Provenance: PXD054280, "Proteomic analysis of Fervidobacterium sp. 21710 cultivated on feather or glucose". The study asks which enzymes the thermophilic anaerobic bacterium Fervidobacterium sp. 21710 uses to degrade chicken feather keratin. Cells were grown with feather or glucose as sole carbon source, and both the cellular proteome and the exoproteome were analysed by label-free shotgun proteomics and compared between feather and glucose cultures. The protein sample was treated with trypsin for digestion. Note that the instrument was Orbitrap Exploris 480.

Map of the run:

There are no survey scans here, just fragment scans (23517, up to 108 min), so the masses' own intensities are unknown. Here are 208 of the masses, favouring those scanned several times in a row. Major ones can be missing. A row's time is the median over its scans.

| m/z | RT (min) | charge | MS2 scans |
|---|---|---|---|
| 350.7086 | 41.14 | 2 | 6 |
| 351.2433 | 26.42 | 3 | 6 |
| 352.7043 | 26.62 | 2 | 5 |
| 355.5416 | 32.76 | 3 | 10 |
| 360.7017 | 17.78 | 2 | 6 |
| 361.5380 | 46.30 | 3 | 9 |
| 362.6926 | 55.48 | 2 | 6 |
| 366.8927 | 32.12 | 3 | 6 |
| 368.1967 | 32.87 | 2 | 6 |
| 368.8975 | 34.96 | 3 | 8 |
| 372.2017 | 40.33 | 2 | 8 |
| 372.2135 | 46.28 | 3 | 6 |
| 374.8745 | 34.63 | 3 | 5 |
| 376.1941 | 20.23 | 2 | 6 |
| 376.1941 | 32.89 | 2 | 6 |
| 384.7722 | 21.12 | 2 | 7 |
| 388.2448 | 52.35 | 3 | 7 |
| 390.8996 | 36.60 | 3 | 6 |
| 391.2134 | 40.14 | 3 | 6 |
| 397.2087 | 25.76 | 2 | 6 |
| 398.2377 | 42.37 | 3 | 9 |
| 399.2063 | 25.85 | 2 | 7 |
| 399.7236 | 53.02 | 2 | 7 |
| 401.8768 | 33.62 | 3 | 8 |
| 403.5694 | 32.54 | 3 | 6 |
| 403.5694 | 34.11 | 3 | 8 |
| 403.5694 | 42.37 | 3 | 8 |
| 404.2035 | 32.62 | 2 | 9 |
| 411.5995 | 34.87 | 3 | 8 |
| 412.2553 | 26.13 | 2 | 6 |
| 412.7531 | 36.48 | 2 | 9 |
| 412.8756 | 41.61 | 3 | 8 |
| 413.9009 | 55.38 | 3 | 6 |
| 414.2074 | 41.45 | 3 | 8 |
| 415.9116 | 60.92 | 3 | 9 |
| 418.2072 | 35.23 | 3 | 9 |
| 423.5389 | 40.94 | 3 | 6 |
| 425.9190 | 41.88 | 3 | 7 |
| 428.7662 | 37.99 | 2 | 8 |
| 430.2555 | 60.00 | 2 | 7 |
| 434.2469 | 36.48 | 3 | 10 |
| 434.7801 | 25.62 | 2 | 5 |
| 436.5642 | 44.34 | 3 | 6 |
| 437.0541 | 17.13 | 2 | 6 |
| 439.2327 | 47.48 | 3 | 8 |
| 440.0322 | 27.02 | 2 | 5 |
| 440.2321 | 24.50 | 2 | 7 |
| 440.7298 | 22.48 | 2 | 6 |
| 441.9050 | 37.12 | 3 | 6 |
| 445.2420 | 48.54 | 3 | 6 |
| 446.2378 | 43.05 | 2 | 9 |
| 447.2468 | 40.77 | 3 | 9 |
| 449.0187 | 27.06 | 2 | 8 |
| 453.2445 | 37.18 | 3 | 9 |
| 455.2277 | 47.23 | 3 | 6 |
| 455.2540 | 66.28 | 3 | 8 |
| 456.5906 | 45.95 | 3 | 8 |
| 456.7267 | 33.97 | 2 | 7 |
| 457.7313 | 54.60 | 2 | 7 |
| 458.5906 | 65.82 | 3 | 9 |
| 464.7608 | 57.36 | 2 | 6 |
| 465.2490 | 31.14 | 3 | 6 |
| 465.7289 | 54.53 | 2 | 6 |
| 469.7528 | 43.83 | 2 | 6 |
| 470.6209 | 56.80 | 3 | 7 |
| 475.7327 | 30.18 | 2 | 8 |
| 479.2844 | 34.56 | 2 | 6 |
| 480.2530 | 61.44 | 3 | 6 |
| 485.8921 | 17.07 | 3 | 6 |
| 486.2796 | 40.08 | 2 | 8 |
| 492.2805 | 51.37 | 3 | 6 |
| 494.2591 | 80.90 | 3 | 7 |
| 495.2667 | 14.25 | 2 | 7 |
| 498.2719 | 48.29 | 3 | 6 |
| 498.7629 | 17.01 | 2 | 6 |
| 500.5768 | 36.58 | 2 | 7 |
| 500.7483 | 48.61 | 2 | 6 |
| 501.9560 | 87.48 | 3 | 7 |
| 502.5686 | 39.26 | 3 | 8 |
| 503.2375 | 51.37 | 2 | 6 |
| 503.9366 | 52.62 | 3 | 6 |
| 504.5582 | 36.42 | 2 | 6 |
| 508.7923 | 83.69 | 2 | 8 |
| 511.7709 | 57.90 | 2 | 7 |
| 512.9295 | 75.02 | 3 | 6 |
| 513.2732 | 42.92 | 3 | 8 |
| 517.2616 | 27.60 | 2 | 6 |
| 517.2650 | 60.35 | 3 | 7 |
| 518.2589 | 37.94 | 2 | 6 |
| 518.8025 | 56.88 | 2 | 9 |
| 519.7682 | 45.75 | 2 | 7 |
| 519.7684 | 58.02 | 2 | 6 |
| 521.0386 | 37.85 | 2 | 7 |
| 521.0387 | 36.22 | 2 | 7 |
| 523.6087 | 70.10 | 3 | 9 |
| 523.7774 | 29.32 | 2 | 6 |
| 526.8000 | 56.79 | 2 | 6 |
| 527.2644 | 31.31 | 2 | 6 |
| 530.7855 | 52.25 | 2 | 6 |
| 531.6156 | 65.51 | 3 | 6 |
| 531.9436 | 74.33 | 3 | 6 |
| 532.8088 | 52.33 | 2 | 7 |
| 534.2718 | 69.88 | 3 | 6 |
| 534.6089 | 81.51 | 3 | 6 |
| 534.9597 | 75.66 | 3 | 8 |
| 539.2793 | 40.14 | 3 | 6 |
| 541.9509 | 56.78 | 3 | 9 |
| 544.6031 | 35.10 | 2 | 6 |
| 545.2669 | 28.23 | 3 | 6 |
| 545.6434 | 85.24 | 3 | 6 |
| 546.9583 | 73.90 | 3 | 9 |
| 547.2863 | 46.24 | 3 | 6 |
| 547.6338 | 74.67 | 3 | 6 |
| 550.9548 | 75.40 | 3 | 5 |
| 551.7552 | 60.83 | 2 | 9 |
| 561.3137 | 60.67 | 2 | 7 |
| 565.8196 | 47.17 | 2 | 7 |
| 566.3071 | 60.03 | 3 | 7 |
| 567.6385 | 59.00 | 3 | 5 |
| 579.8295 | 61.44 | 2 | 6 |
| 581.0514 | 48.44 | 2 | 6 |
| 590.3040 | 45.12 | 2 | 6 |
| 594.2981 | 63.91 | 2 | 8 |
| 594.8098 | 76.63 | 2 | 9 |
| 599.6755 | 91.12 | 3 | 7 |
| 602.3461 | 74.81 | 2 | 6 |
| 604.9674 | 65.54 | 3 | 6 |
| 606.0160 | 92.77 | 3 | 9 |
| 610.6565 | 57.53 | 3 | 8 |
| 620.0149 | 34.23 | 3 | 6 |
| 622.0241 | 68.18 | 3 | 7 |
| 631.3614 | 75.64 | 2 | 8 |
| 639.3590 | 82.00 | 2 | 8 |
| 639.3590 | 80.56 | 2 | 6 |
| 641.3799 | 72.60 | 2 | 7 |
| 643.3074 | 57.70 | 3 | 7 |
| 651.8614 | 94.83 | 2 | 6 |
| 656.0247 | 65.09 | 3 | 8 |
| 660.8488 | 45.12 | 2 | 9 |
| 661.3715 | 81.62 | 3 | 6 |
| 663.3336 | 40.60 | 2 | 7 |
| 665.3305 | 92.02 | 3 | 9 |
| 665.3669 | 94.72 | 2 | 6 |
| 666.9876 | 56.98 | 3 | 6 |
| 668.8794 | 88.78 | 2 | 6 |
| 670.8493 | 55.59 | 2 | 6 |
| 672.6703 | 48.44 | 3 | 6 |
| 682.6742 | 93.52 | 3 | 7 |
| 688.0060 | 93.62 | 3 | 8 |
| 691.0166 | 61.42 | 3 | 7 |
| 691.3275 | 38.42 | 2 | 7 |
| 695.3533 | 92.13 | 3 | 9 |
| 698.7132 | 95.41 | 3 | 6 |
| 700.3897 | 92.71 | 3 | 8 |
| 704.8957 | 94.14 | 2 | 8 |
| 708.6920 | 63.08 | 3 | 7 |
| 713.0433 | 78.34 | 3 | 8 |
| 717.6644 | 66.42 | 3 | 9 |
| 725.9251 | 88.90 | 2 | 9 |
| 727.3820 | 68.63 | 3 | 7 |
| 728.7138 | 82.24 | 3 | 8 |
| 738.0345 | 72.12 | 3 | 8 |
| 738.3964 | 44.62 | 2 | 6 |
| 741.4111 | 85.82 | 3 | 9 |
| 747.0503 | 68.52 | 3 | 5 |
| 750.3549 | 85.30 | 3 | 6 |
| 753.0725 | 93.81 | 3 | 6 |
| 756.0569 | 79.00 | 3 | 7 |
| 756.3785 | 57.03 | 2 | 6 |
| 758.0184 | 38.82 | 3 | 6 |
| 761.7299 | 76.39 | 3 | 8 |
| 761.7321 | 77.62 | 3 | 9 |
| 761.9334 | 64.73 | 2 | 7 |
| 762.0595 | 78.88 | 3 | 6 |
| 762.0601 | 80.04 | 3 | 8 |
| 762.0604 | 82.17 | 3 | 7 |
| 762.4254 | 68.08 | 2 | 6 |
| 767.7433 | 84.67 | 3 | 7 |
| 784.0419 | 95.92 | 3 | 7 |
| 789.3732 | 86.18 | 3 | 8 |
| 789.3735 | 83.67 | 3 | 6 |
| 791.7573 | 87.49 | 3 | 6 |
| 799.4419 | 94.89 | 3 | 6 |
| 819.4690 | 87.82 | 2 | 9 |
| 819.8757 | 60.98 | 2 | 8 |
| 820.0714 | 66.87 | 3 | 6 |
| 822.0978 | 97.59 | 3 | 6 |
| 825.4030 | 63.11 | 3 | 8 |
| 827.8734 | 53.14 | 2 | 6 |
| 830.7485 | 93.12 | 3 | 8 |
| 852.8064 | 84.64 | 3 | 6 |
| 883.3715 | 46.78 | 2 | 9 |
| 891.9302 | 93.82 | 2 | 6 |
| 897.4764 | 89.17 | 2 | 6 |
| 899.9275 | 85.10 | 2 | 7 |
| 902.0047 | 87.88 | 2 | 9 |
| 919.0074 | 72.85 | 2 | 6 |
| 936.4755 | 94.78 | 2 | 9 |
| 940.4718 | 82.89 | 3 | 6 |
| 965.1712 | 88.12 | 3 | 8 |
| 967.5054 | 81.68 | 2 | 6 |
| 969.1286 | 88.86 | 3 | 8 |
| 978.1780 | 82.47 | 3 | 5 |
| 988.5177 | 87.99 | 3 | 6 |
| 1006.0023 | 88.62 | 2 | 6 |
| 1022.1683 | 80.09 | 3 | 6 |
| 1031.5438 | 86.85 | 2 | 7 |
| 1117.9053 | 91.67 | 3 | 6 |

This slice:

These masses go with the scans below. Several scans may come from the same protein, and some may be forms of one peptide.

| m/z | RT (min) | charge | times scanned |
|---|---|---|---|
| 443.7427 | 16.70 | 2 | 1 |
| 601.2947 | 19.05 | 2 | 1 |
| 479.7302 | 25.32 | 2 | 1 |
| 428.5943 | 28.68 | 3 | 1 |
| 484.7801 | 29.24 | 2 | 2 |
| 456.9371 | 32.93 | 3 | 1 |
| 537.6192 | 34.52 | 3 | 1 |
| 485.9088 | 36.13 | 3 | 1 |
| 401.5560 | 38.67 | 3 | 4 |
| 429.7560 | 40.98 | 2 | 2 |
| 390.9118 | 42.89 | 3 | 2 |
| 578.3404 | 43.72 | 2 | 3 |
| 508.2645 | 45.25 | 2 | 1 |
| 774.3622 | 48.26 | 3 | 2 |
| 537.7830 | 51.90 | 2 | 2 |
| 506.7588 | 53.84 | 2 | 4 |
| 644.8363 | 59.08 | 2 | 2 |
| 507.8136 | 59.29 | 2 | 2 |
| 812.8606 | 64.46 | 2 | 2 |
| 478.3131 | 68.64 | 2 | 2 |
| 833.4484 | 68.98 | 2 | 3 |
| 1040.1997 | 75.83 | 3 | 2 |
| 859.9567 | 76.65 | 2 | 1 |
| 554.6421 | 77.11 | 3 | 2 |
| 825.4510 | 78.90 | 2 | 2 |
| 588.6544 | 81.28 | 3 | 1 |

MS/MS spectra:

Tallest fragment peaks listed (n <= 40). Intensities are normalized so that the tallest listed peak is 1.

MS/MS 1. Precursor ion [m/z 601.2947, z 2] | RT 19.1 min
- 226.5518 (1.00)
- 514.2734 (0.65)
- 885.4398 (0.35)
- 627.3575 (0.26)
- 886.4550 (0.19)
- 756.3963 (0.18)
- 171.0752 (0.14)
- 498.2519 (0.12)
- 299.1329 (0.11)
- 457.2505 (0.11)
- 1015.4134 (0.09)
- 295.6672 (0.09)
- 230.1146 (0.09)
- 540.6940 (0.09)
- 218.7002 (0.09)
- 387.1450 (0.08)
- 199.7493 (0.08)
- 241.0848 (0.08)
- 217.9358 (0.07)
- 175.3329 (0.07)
Suggested sequence: STQEEIGGPGAR
How sure: 90%
Other candidates: none close
Assignments: b2-H2O+ 171.0752, TQ internal 230.1146, b3-H2O+ 299.1329, y5+ 457.2505, y10-H2O++ 498.2519, y6+ 514.2734, y7+ 627.3575, y8+ 756.3963, y9+ 885.4398

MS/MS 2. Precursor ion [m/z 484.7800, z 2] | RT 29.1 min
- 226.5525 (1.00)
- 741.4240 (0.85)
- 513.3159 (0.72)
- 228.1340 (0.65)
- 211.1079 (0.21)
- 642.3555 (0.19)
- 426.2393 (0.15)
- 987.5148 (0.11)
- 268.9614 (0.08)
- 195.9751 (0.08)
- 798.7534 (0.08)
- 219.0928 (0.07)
Suggested sequence: VQVEPIAGR
How sure: 90%
Other candidates: none close
Assignments: b2-NH3+ 211.1079, b2+ 228.1340, y8-H2O++ 426.2393, y5+ 513.3159, y6+ 642.3555, y7+ 741.4240

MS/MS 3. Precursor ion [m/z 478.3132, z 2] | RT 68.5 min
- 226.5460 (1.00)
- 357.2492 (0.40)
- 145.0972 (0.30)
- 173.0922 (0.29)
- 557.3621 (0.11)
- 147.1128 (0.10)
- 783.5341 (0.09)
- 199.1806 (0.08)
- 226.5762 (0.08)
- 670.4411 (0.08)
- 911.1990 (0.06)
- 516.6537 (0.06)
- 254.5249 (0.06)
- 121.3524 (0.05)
Suggested sequence: TALISIPLK
How sure: 99%
Other candidates: none close
Assignments: a2+ 145.0972, y1+ 147.1128, b2+ 173.0922, y3+ 357.2492, y5+ 557.3621, y7+ 783.5341

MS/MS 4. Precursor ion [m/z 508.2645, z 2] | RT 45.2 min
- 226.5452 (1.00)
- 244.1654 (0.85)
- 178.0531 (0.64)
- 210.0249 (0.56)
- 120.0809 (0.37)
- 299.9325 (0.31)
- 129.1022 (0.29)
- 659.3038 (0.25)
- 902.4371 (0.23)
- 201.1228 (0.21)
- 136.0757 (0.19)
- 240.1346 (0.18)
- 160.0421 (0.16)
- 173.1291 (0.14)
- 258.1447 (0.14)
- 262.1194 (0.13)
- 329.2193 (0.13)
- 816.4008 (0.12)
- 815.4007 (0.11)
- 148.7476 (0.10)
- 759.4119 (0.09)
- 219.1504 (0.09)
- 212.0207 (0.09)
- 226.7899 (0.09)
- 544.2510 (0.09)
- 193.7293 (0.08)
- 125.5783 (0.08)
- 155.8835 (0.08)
Suggested sequence: LSGVGGWDPK
How sure: 99%
Other candidates: none close
Assignments: y1-H2O+ 129.1022, a2+ 173.1291, b2+ 201.1228, b3-H2O+ 240.1346, y2+ 244.1654, b3+ 258.1447, y8+ 815.4007, y8+ isotope 816.4008, y9+ 902.4371

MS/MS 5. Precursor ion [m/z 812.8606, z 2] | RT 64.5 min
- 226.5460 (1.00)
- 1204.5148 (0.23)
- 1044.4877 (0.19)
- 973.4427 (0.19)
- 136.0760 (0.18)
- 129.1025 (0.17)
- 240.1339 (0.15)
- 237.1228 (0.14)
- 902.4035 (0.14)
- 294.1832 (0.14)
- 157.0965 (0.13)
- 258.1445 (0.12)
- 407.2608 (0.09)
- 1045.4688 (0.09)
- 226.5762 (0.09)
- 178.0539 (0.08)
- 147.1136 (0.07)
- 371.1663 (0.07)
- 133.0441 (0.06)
Suggested sequence: GVTYC(+57.02)AAC(+57.02)DGYLFK
How sure: 99%
Other candidates: none close
Assignments: a2+ 129.1025, immonium C(cam) 133.0441, immonium Y 136.0760, y1+ 147.1136, b2+ 157.0965, b3-H2O+ 240.1339, b3+ 258.1445, y2+ 294.1832, y3+ 407.2608, y7+ 902.4035, y8+ 973.4427, y9+ 1044.4877, y10+ 1204.5148

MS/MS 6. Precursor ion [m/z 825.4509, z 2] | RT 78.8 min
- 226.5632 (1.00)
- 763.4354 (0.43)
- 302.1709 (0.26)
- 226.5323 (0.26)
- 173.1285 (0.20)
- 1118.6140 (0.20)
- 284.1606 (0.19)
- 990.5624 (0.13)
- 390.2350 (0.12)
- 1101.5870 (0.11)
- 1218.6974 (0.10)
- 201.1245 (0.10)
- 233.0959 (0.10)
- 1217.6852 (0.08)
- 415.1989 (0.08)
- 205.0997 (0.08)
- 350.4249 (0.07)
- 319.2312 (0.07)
Suggested sequence: SITMVQNLPYLTAAK
How sure: 99%
Other candidates: none close
Assignments: a2+ 173.1285, b2+ 201.1245, TM-CO internal 205.0997, TM internal 233.0959, b3-H2O+ 284.1606, b3+ 302.1709, y4+ 390.2350, b4-H2O+ 415.1989, y7+ 763.4354, y9+ 990.5624, y10-NH3+ 1101.5870, y10+ 1118.6140, y11+ 1217.6852, y11+ isotope 1218.6974

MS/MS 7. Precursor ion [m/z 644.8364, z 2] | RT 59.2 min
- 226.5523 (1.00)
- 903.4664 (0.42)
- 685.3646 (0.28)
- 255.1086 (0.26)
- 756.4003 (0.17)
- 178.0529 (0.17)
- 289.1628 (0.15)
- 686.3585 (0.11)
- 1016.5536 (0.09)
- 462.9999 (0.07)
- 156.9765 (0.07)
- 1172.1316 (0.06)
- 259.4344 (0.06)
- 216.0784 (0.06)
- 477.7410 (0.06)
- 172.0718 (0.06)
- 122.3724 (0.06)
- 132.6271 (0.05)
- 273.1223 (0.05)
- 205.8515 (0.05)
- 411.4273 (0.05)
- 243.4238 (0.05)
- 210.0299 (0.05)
Suggested sequence: NGTIFAPALDNR
How sure: 99%
Other candidates: none close
Assignments: b2+ 172.0718, b3-H2O+ 255.1086, b3+ 273.1223, y2+ 289.1628, y6+ 685.3646, y7+ 756.4003, y8+ 903.4664, y9+ 1016.5536

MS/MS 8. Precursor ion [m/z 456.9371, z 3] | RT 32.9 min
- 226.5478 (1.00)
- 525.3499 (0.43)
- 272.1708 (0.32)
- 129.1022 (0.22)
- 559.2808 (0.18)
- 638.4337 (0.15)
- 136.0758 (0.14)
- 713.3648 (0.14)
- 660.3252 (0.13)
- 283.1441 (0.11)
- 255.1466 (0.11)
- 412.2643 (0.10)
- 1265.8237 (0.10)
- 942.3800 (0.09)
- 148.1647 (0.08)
Suggested sequence: GRVVILATGTEPR
How sure: 99%
Other candidates: none close
Assignments: y2-NH3+ 255.1466, y2+ 272.1708, b4+ 412.2643, b5+ 525.3499, y5+ 559.2808, b6+ 638.4337, y6+ 660.3252, y7-H2O+ 713.3648

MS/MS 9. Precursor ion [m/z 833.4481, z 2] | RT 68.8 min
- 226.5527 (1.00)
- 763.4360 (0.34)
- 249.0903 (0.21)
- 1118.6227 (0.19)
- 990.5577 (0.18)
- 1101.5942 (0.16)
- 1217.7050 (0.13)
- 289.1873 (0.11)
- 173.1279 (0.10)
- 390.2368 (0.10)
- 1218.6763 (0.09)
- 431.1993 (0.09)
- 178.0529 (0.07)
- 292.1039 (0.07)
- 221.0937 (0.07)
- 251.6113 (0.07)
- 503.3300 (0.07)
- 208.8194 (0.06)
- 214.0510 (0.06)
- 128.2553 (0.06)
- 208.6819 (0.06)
Relative to scan 6, the neutral mass is about 15.99 Da heavier. Shared peaks include scan 6's y4+, y7+, y9+, y10+ and y11+.
Suggested sequence: SITM(+15.99)VQNLPYLTAAK
How sure: 90%
Other candidates: none close
Assignments: a2+ 173.1279, TM(+15.99)-CO internal 221.0937, TM(+15.99) internal 249.0903, y3+ 289.1873, y4+ 390.2368, b4-H2O+ 431.1993, y7+ 763.4360, y9+ 990.5577, y10-NH3+ 1101.5942, y10+ 1118.6227, y11+ 1217.7050

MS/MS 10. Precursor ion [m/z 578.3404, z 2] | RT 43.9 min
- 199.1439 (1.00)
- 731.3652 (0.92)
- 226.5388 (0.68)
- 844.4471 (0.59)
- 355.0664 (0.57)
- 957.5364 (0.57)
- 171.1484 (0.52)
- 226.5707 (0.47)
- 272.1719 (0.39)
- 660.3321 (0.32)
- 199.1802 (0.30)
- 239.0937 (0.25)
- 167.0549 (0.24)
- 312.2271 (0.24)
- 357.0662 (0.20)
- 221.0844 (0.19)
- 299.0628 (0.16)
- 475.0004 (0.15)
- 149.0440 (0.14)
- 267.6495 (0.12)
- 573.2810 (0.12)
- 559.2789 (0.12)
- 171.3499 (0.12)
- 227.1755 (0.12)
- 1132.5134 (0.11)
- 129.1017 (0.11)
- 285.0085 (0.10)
Against scan 8, the neutral mass is about 213.12 Da lighter. The peaks in common include that scan's y2+, y5+ and y6+. Shifted by that mass: scan 8's b4+ to 199.1439 (b2+ here), b5+ to 312.2271 (b3+ here).
Suggested sequence: VVILATGTEPR
How sure: 99%
Other candidates: none close
Assignments: a2+ 171.1484, b2+ 199.1439, IL-CO internal 199.1802, IL internal 227.1755, y2+ 272.1719, b3+ 312.2271, y5+ 559.2789, y6+ 660.3321, y7+ 731.3652, y8+ 844.4471, y9+ 957.5364

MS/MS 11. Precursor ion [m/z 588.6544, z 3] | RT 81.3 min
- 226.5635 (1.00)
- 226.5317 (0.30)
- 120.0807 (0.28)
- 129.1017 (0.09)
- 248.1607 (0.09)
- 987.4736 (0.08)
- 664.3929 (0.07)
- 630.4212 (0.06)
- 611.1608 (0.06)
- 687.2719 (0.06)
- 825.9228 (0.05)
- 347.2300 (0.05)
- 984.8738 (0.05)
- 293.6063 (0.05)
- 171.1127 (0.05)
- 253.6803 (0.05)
Suggested sequence: IGFFAHADQIAFVVTK
How sure: 90%
Other candidates: none close
Assignments: immonium F 120.0807, y1-H2O+ 129.1017, b2+ 171.1127, y2+ 248.1607, y3+ 347.2300, y6+ 664.3929, y15++ 825.9228, b9+ 987.4736

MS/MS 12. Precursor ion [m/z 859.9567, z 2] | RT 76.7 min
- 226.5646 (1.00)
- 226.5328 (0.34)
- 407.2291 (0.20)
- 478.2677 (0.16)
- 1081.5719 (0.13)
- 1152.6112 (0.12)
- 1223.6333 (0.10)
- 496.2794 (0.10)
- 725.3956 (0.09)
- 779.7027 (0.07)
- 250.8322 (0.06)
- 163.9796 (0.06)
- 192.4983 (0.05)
Suggested sequence: (-17.03)-QIVTAAADGAIAVEHAAK
How sure: 60%
Other candidates: none close
Assignments: b4-H2O+ 407.2291, b5-H2O+ 478.2677, b5+ 496.2794, y7+ 725.3956, y11+ 1081.5719, y12+ 1152.6112, y13+ 1223.6333

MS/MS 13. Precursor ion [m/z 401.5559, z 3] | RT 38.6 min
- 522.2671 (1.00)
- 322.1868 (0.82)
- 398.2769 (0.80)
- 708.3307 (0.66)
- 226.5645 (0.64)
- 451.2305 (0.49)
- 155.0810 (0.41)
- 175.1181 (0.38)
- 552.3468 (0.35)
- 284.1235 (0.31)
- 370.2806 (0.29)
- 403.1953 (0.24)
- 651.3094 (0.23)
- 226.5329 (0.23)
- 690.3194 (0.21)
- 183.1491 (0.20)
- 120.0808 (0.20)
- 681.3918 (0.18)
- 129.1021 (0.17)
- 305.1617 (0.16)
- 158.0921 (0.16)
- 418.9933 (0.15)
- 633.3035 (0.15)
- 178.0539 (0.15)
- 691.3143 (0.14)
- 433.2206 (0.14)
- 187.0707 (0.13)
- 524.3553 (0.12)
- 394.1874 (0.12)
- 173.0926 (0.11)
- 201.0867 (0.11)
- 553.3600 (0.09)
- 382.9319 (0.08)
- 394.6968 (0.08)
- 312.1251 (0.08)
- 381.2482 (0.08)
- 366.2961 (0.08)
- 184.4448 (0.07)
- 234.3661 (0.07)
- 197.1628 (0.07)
Suggested sequence: KLGVPGEAEFR
How sure: 99%
Other candidates: none close
Assignments: immonium F 120.0808, PG internal 155.0810, y1-NH3+ 158.0921, EA-CO internal 173.0926, y1+ 175.1181, GE internal 187.0707, EA internal 201.0867, PGE internal 284.1235, y2-NH3+ 305.1617, y2+ 322.1868, a4+ 370.2806, b4-NH3+ 381.2482, y7-H2O++ 394.1874, b4+ 398.2769, y7++ 403.1953, y3-H2O+ 433.2206, y3+ 451.2305, y4+ 522.2671, a6+ 524.3553, b6+ 552.3468, y5-H2O+ 633.3035, y5+ 651.3094, b7+ 681.3918, y6-H2O+ 690.3194, y6+ 708.3307

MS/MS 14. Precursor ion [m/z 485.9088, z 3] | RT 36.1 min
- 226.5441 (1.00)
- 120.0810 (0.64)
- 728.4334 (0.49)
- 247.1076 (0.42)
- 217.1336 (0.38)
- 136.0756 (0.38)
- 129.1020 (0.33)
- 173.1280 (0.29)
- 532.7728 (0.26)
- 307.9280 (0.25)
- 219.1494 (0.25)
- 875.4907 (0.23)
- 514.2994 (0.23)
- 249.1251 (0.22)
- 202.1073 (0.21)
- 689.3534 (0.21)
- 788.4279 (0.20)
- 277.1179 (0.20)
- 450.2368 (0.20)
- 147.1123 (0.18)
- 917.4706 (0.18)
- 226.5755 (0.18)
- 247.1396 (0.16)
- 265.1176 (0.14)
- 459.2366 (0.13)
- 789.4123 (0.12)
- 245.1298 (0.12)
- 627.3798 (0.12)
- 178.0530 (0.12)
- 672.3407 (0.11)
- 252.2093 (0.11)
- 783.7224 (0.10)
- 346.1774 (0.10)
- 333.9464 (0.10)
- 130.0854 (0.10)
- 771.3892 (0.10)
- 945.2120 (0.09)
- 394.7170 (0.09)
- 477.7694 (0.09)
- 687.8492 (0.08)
Suggested sequence: EYVFEVDKNANK
How sure: 90%
Other candidates: none close
Assignments: immonium F 120.0810, y1-H2O+ 129.1020, y1-NH3+ 130.0854, immonium Y 136.0756, y1+ 147.1123, a2+ 265.1176, y7++ 394.7170, y8-H2O++ 450.2368, y8++ 459.2366, y9++ 532.7728, y6+ 689.3534, y7+ 788.4279, y8+ 917.4706

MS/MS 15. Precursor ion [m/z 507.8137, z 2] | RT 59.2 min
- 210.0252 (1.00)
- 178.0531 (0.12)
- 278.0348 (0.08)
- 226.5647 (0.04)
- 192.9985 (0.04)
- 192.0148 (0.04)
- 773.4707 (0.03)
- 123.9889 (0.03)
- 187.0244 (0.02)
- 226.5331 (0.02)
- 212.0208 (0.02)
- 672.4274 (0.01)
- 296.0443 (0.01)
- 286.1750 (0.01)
Suggested sequence: AGLTALVIEK
How sure: 60%
Other candidates: none close
Assignments: y6+ 672.4274, y7+ 773.4707

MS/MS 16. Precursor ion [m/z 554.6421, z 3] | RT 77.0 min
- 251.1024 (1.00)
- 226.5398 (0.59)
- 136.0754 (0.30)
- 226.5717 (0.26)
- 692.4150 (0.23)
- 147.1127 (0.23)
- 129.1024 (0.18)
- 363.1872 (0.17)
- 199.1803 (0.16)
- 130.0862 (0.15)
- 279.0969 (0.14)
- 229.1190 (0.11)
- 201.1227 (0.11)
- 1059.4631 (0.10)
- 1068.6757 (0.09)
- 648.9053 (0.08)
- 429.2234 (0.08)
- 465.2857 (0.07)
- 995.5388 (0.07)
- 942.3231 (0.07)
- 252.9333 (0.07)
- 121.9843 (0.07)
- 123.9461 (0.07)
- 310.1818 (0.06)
Suggested sequence: DYSDIIIRPIISEK
How sure: 90%
Other candidates: none close
Assignments: y1-H2O+ 129.1024, y1-NH3+ 130.0862, immonium Y 136.0754, y1+ 147.1127, IS internal 201.1227, DI internal 229.1190, a2+ 251.1024, b2+ 279.0969, y3+ 363.1872, y12++ 692.4150, y9+ 1068.6757

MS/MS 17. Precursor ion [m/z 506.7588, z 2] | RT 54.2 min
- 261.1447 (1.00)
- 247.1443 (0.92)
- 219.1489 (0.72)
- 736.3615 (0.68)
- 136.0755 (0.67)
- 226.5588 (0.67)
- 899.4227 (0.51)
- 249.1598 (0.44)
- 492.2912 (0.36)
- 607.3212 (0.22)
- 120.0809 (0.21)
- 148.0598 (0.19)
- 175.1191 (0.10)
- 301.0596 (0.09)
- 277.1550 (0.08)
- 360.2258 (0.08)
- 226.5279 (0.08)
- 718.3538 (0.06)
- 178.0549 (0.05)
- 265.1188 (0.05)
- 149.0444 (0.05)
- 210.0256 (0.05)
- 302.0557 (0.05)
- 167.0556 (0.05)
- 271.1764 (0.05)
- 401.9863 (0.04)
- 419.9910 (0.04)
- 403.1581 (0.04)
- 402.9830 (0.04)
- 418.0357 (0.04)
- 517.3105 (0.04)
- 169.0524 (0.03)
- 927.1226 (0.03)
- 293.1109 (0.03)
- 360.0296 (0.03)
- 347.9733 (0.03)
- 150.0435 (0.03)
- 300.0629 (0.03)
Suggested sequence: IYEDGFLR
How sure: 99%
Other candidates: none close
Assignments: immonium F 120.0809, immonium Y 136.0755, y1+ 175.1191, a2+ 249.1598, YE-CO internal 265.1188, y2-NH3+ 271.1764, b2+ 277.1550, YE internal 293.1109, y4+ 492.2912, y5+ 607.3212, y6-H2O+ 718.3538, y6+ 736.3615, y7+ 899.4227

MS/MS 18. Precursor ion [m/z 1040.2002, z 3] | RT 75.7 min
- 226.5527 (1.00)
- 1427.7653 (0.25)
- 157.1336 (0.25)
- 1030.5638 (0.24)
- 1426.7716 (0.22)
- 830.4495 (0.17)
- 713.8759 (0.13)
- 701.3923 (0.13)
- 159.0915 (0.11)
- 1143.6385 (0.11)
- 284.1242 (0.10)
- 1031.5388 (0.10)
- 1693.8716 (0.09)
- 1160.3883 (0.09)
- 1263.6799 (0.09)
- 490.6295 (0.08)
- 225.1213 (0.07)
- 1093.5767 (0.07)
Suggested sequence: AVEGGAVTQTHIVENWPGEISIEGQALGQK
How sure: 60%
Other candidates: none close
Assignments: immonium W 159.0915, PGE internal 284.1242, y7+ 701.3923, y14++ 713.8759, y8+ 830.4495, y10+ 1030.5638, y11+ 1143.6385, b13+ 1263.6799, y14+ 1426.7716, y14+ isotope 1427.7653

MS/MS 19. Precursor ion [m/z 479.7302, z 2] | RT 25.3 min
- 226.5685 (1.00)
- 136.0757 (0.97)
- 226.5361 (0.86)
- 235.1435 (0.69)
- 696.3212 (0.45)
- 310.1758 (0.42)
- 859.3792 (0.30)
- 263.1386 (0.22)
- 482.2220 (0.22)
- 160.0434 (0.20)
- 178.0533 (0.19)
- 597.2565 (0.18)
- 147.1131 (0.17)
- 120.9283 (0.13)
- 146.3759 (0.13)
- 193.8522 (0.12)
Suggested sequence: VYVDGDYK
How sure: 99%
Other candidates: none close
Assignments: immonium Y 136.0757, y1+ 147.1131, a2+ 235.1435, b2+ 263.1386, y2+ 310.1758, y4+ 482.2220, y5+ 597.2565, y6+ 696.3212, y7+ 859.3792

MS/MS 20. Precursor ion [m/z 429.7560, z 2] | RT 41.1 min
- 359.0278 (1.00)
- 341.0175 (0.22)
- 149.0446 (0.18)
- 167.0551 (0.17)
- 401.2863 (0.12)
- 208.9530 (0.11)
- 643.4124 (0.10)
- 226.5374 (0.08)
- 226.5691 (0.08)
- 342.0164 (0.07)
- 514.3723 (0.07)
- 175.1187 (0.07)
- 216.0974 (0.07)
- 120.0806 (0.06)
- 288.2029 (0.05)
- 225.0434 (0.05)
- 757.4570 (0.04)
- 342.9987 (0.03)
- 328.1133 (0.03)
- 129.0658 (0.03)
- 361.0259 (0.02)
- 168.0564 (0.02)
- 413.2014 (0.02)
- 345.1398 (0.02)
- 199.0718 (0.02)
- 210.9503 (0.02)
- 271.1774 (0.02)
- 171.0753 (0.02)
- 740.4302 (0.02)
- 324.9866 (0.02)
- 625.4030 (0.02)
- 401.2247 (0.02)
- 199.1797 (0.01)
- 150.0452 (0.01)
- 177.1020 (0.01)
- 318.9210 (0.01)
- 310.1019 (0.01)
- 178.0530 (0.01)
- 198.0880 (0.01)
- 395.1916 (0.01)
Suggested sequence: TNELLLR
How sure: 98%
Other candidates: none close
Assignments: y1+ 175.1187, b2-H2O+ 198.0880, b2-NH3+ 199.0718, b2+ 216.0974, y2-NH3+ 271.1774, y2+ 288.2029, b3-NH3+ 328.1133, b3+ 345.1398, y3+ 401.2863, y4+ 514.3723, y5-H2O+ 625.4030, y5+ 643.4124, y6-NH3+ 740.4302, y6+ 757.4570

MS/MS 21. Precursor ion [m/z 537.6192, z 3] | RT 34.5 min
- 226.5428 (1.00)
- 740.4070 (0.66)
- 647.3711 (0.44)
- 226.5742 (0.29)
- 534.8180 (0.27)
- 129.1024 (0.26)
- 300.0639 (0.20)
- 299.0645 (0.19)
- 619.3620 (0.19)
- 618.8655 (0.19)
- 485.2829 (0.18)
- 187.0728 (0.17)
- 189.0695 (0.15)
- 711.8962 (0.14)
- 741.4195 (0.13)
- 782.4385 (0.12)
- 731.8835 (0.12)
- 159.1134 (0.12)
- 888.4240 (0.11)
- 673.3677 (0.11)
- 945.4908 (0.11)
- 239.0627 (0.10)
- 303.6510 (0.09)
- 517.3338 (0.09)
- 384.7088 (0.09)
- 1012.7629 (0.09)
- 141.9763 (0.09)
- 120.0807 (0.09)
Suggested sequence: MGEGPAVAVGPVTNRR
How sure: 90%
Other candidates: none close
Assignments: b2+ 189.0695, y9++ 485.2829, y10++ 534.8180, y12++ 618.8655, y12++ isotope 619.3620, y13++ 647.3711, y14++ 711.8962, y15++ 740.4070

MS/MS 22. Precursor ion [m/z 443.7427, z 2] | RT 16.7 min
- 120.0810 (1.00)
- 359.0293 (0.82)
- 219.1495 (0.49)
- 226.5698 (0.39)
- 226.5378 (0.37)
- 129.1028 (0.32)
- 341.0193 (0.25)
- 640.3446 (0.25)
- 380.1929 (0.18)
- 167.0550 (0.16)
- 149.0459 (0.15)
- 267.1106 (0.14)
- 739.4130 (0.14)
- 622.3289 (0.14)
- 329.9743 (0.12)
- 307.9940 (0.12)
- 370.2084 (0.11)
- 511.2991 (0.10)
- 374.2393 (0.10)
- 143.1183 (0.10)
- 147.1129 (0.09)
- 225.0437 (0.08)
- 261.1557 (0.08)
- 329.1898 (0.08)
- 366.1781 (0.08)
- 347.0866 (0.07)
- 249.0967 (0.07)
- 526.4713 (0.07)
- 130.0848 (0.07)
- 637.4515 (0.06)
Suggested sequence: FVEHINK
How sure: 99%
Other candidates: none close
Assignments: immonium F 120.0810, y1-H2O+ 129.1028, y1-NH3+ 130.0848, y1+ 147.1129, a2+ 219.1495, EH-H2O internal 249.0967, y2+ 261.1557, EH internal 267.1106, VEH internal 366.1781, y6++ 370.2084, y3+ 374.2393, EHI internal 380.1929, y4+ 511.2991, y5-H2O+ 622.3289, y5+ 640.3446, y6+ 739.4130

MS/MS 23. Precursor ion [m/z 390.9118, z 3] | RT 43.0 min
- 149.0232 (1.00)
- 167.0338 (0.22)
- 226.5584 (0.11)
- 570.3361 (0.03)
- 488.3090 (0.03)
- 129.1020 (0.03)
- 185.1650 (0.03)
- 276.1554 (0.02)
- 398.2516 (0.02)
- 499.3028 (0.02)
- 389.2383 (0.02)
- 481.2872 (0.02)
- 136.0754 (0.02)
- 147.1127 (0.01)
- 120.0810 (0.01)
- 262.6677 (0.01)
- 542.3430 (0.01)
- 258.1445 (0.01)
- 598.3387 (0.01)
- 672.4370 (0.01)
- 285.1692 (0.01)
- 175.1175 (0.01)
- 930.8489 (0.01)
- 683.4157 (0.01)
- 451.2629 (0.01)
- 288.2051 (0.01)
Suggested sequence: RAGLTALVIEK
How sure: 90%
Other candidates: none close
Assignments: y1-H2O+ 129.1020, y1+ 147.1127, y2-H2O+ 258.1445, y2+ 276.1554, b3+ 285.1692, y3+ 389.2383, b4+ 398.2516, b5-H2O+ 481.2872, y4+ 488.3090, b5+ 499.3028, a6+ 542.3430, b6+ 570.3361, y6+ 672.4370, b7+ 683.4157

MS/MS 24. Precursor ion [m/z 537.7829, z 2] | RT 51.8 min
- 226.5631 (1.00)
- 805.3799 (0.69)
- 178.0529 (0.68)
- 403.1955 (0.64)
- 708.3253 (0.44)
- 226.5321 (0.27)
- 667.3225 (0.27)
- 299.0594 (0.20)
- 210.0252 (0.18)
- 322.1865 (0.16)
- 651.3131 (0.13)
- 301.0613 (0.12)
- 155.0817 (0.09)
Against scan 13, this peptide measures about 128.09 Da lighter. The peaks in common include scan 13's y2+, y5+, y6+ and y7++.
Suggested sequence: LGVPGEAEFR
How sure: 90%
Other candidates: none close
Assignments: PG internal 155.0817, y2+ 322.1865, y7++ 403.1955, y5+ 651.3131, y6+ 708.3253, y7+ 805.3799

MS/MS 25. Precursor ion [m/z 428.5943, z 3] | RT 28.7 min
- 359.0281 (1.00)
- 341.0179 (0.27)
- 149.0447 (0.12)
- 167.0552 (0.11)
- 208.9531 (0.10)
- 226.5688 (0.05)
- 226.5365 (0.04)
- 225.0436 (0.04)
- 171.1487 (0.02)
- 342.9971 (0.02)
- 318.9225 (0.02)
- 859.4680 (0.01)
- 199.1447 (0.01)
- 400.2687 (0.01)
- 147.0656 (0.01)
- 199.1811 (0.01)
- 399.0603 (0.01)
Relative to scan 10, the neutral mass is about 128.09 Da heavier. Shared peaks include scan 10's b2+. Moved by the same mass: that scan's y2+ to 400.2687 (y3+ here), y7+ to 859.4680 (y8+ here).
Suggested sequence: VVILATGTEPRK
How sure: 90%
Other candidates: none close
Assignments: a2+ 171.1487, b2+ 199.1447, y3+ 400.2687, y8+ 859.4680

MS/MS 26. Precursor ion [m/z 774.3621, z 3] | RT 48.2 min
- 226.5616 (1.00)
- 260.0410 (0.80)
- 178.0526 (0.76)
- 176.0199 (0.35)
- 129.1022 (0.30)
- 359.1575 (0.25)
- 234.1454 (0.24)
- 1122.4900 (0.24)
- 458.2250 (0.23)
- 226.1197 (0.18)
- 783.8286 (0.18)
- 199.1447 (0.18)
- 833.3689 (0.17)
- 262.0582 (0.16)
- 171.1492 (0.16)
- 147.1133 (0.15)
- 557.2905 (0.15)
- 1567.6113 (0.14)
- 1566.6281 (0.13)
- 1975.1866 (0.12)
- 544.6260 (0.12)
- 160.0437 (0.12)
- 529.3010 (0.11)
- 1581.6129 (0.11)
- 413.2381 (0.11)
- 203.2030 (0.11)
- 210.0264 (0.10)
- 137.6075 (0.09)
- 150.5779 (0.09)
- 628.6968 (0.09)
Suggested sequence: DKDVVVVGGGDSAC(+57.02)DESHFLSK
How sure: 90%
Other candidates: none close
Assignments: y1-H2O+ 129.1022, y1+ 147.1133, b2-H2O+ 226.1197, y2+ 234.1454, b3+ 359.1575, DVVV internal 413.2381, b4+ 458.2250, a5+ 529.3010, b5+ 557.2905, y15++ 783.8286, y16++ 833.3689, y9+ 1122.4900

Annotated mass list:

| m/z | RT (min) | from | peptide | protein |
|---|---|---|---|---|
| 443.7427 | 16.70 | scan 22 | FVEHINK | Peptidase M42 (A0A172T622) |
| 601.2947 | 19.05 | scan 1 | STQEEIGGPGAR | Peptidase M42 (A0A172T622) |
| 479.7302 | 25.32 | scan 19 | VYVDGDYK | Thioredoxin reductase (A0A172T4V9) |
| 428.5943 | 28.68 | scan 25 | VVILATGTEPRK | Thioredoxin reductase (A0A172T4V9) |
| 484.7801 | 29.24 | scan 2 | VQVEPIAGR | Peptidase M42 (A0A172T622) |
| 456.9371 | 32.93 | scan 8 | GRVVILATGTEPR | Thioredoxin reductase (A0A172T4V9) |
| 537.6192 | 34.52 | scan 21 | MGEGPAVAVGPVTNRR | Peptidase M42 (A0A172T622) |
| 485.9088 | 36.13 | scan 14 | EYVFEVDKNANK | rplW |
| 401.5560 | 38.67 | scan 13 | KLGVPGEAEFR | Thioredoxin reductase (A0A172T4V9) |
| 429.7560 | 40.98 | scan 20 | TNELLLR | Peptidase M42 (A0A172T622) |
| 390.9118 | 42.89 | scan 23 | RAGLTALVIEK | Thioredoxin reductase (A0A172T4V9) |
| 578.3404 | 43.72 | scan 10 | VVILATGTEPR | Thioredoxin reductase (A0A172T4V9) |
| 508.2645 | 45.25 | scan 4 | LSGVGGWDPK | Peptidase M42 (A0A172T622) |
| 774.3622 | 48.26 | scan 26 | DKDVVVVGGGDSAC(+57.02)DESHFLSK | Thioredoxin reductase (A0A172T4V9) |
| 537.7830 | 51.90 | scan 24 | LGVPGEAEFR | Thioredoxin reductase (A0A172T4V9) |
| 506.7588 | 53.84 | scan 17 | IYEDGFLR | Peptidase M42 (A0A172T622) |
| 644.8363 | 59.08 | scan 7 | NGTIFAPALDNR | Peptidase M42 (A0A172T622) |
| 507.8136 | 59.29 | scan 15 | AGLTALVIEK (uncertain) | Thioredoxin reductase (A0A172T4V9), if the peptide is right |
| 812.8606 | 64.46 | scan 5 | GVTYC(+57.02)AAC(+57.02)DGYLFK | Thioredoxin reductase (A0A172T4V9) |
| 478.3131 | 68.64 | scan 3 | TALISIPLK | Peptidase M42 (A0A172T622) |
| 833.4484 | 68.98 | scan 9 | SITM(+15.99)VQNLPYLTAAK | Thioredoxin reductase (A0A172T4V9) |
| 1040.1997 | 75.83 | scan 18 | AVEGGAVTQTHIVENWPGEISIEGQALGQK (uncertain) | - |
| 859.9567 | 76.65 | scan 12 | (-17.03)-QIVTAAADGAIAVEHAAK (uncertain) | Thioredoxin reductase (A0A172T4V9), if the peptide is right |
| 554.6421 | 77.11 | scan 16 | DYSDIIIRPIISEK | rplW |
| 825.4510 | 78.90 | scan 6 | SITMVQNLPYLTAAK | Thioredoxin reductase (A0A172T4V9) |
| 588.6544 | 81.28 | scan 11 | IGFFAHADQIAFVVTK | Peptidase M42 (A0A172T622) |

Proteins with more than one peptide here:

- Scans 1, 2, 3, 4, 7, 11, 17, 20, 21 and 22: 10 peptides of Peptidase M42 (JM64_09480, A0A172T622, Fervidobacterium pennivorans). These scans cover residues 5-11, 59-92, 163-174, 201-212, 243-265, 274-282 and 299-307 of its 353 residues.
- Scans 5, 6, 8, 9, 10, 13, 19, 23, 24, 25 and 26: 10 peptides of Thioredoxin reductase (JM64_08770, A0A172T4V9, Fervidobacterium pennivorans). These scans cover residues 39-49, 99-106, 118-141, 144-179 and 183-197 of its 318 residues. Scans 12 and 15 may belong here too.
- Scans 14 and 16: 2 peptides of Large ribosomal subunit protein uL23 (rplW, A0A172T0U7, Fervidobacterium pennivorans). These scans cover residues 4-17 and 26-37 of its 100 residues.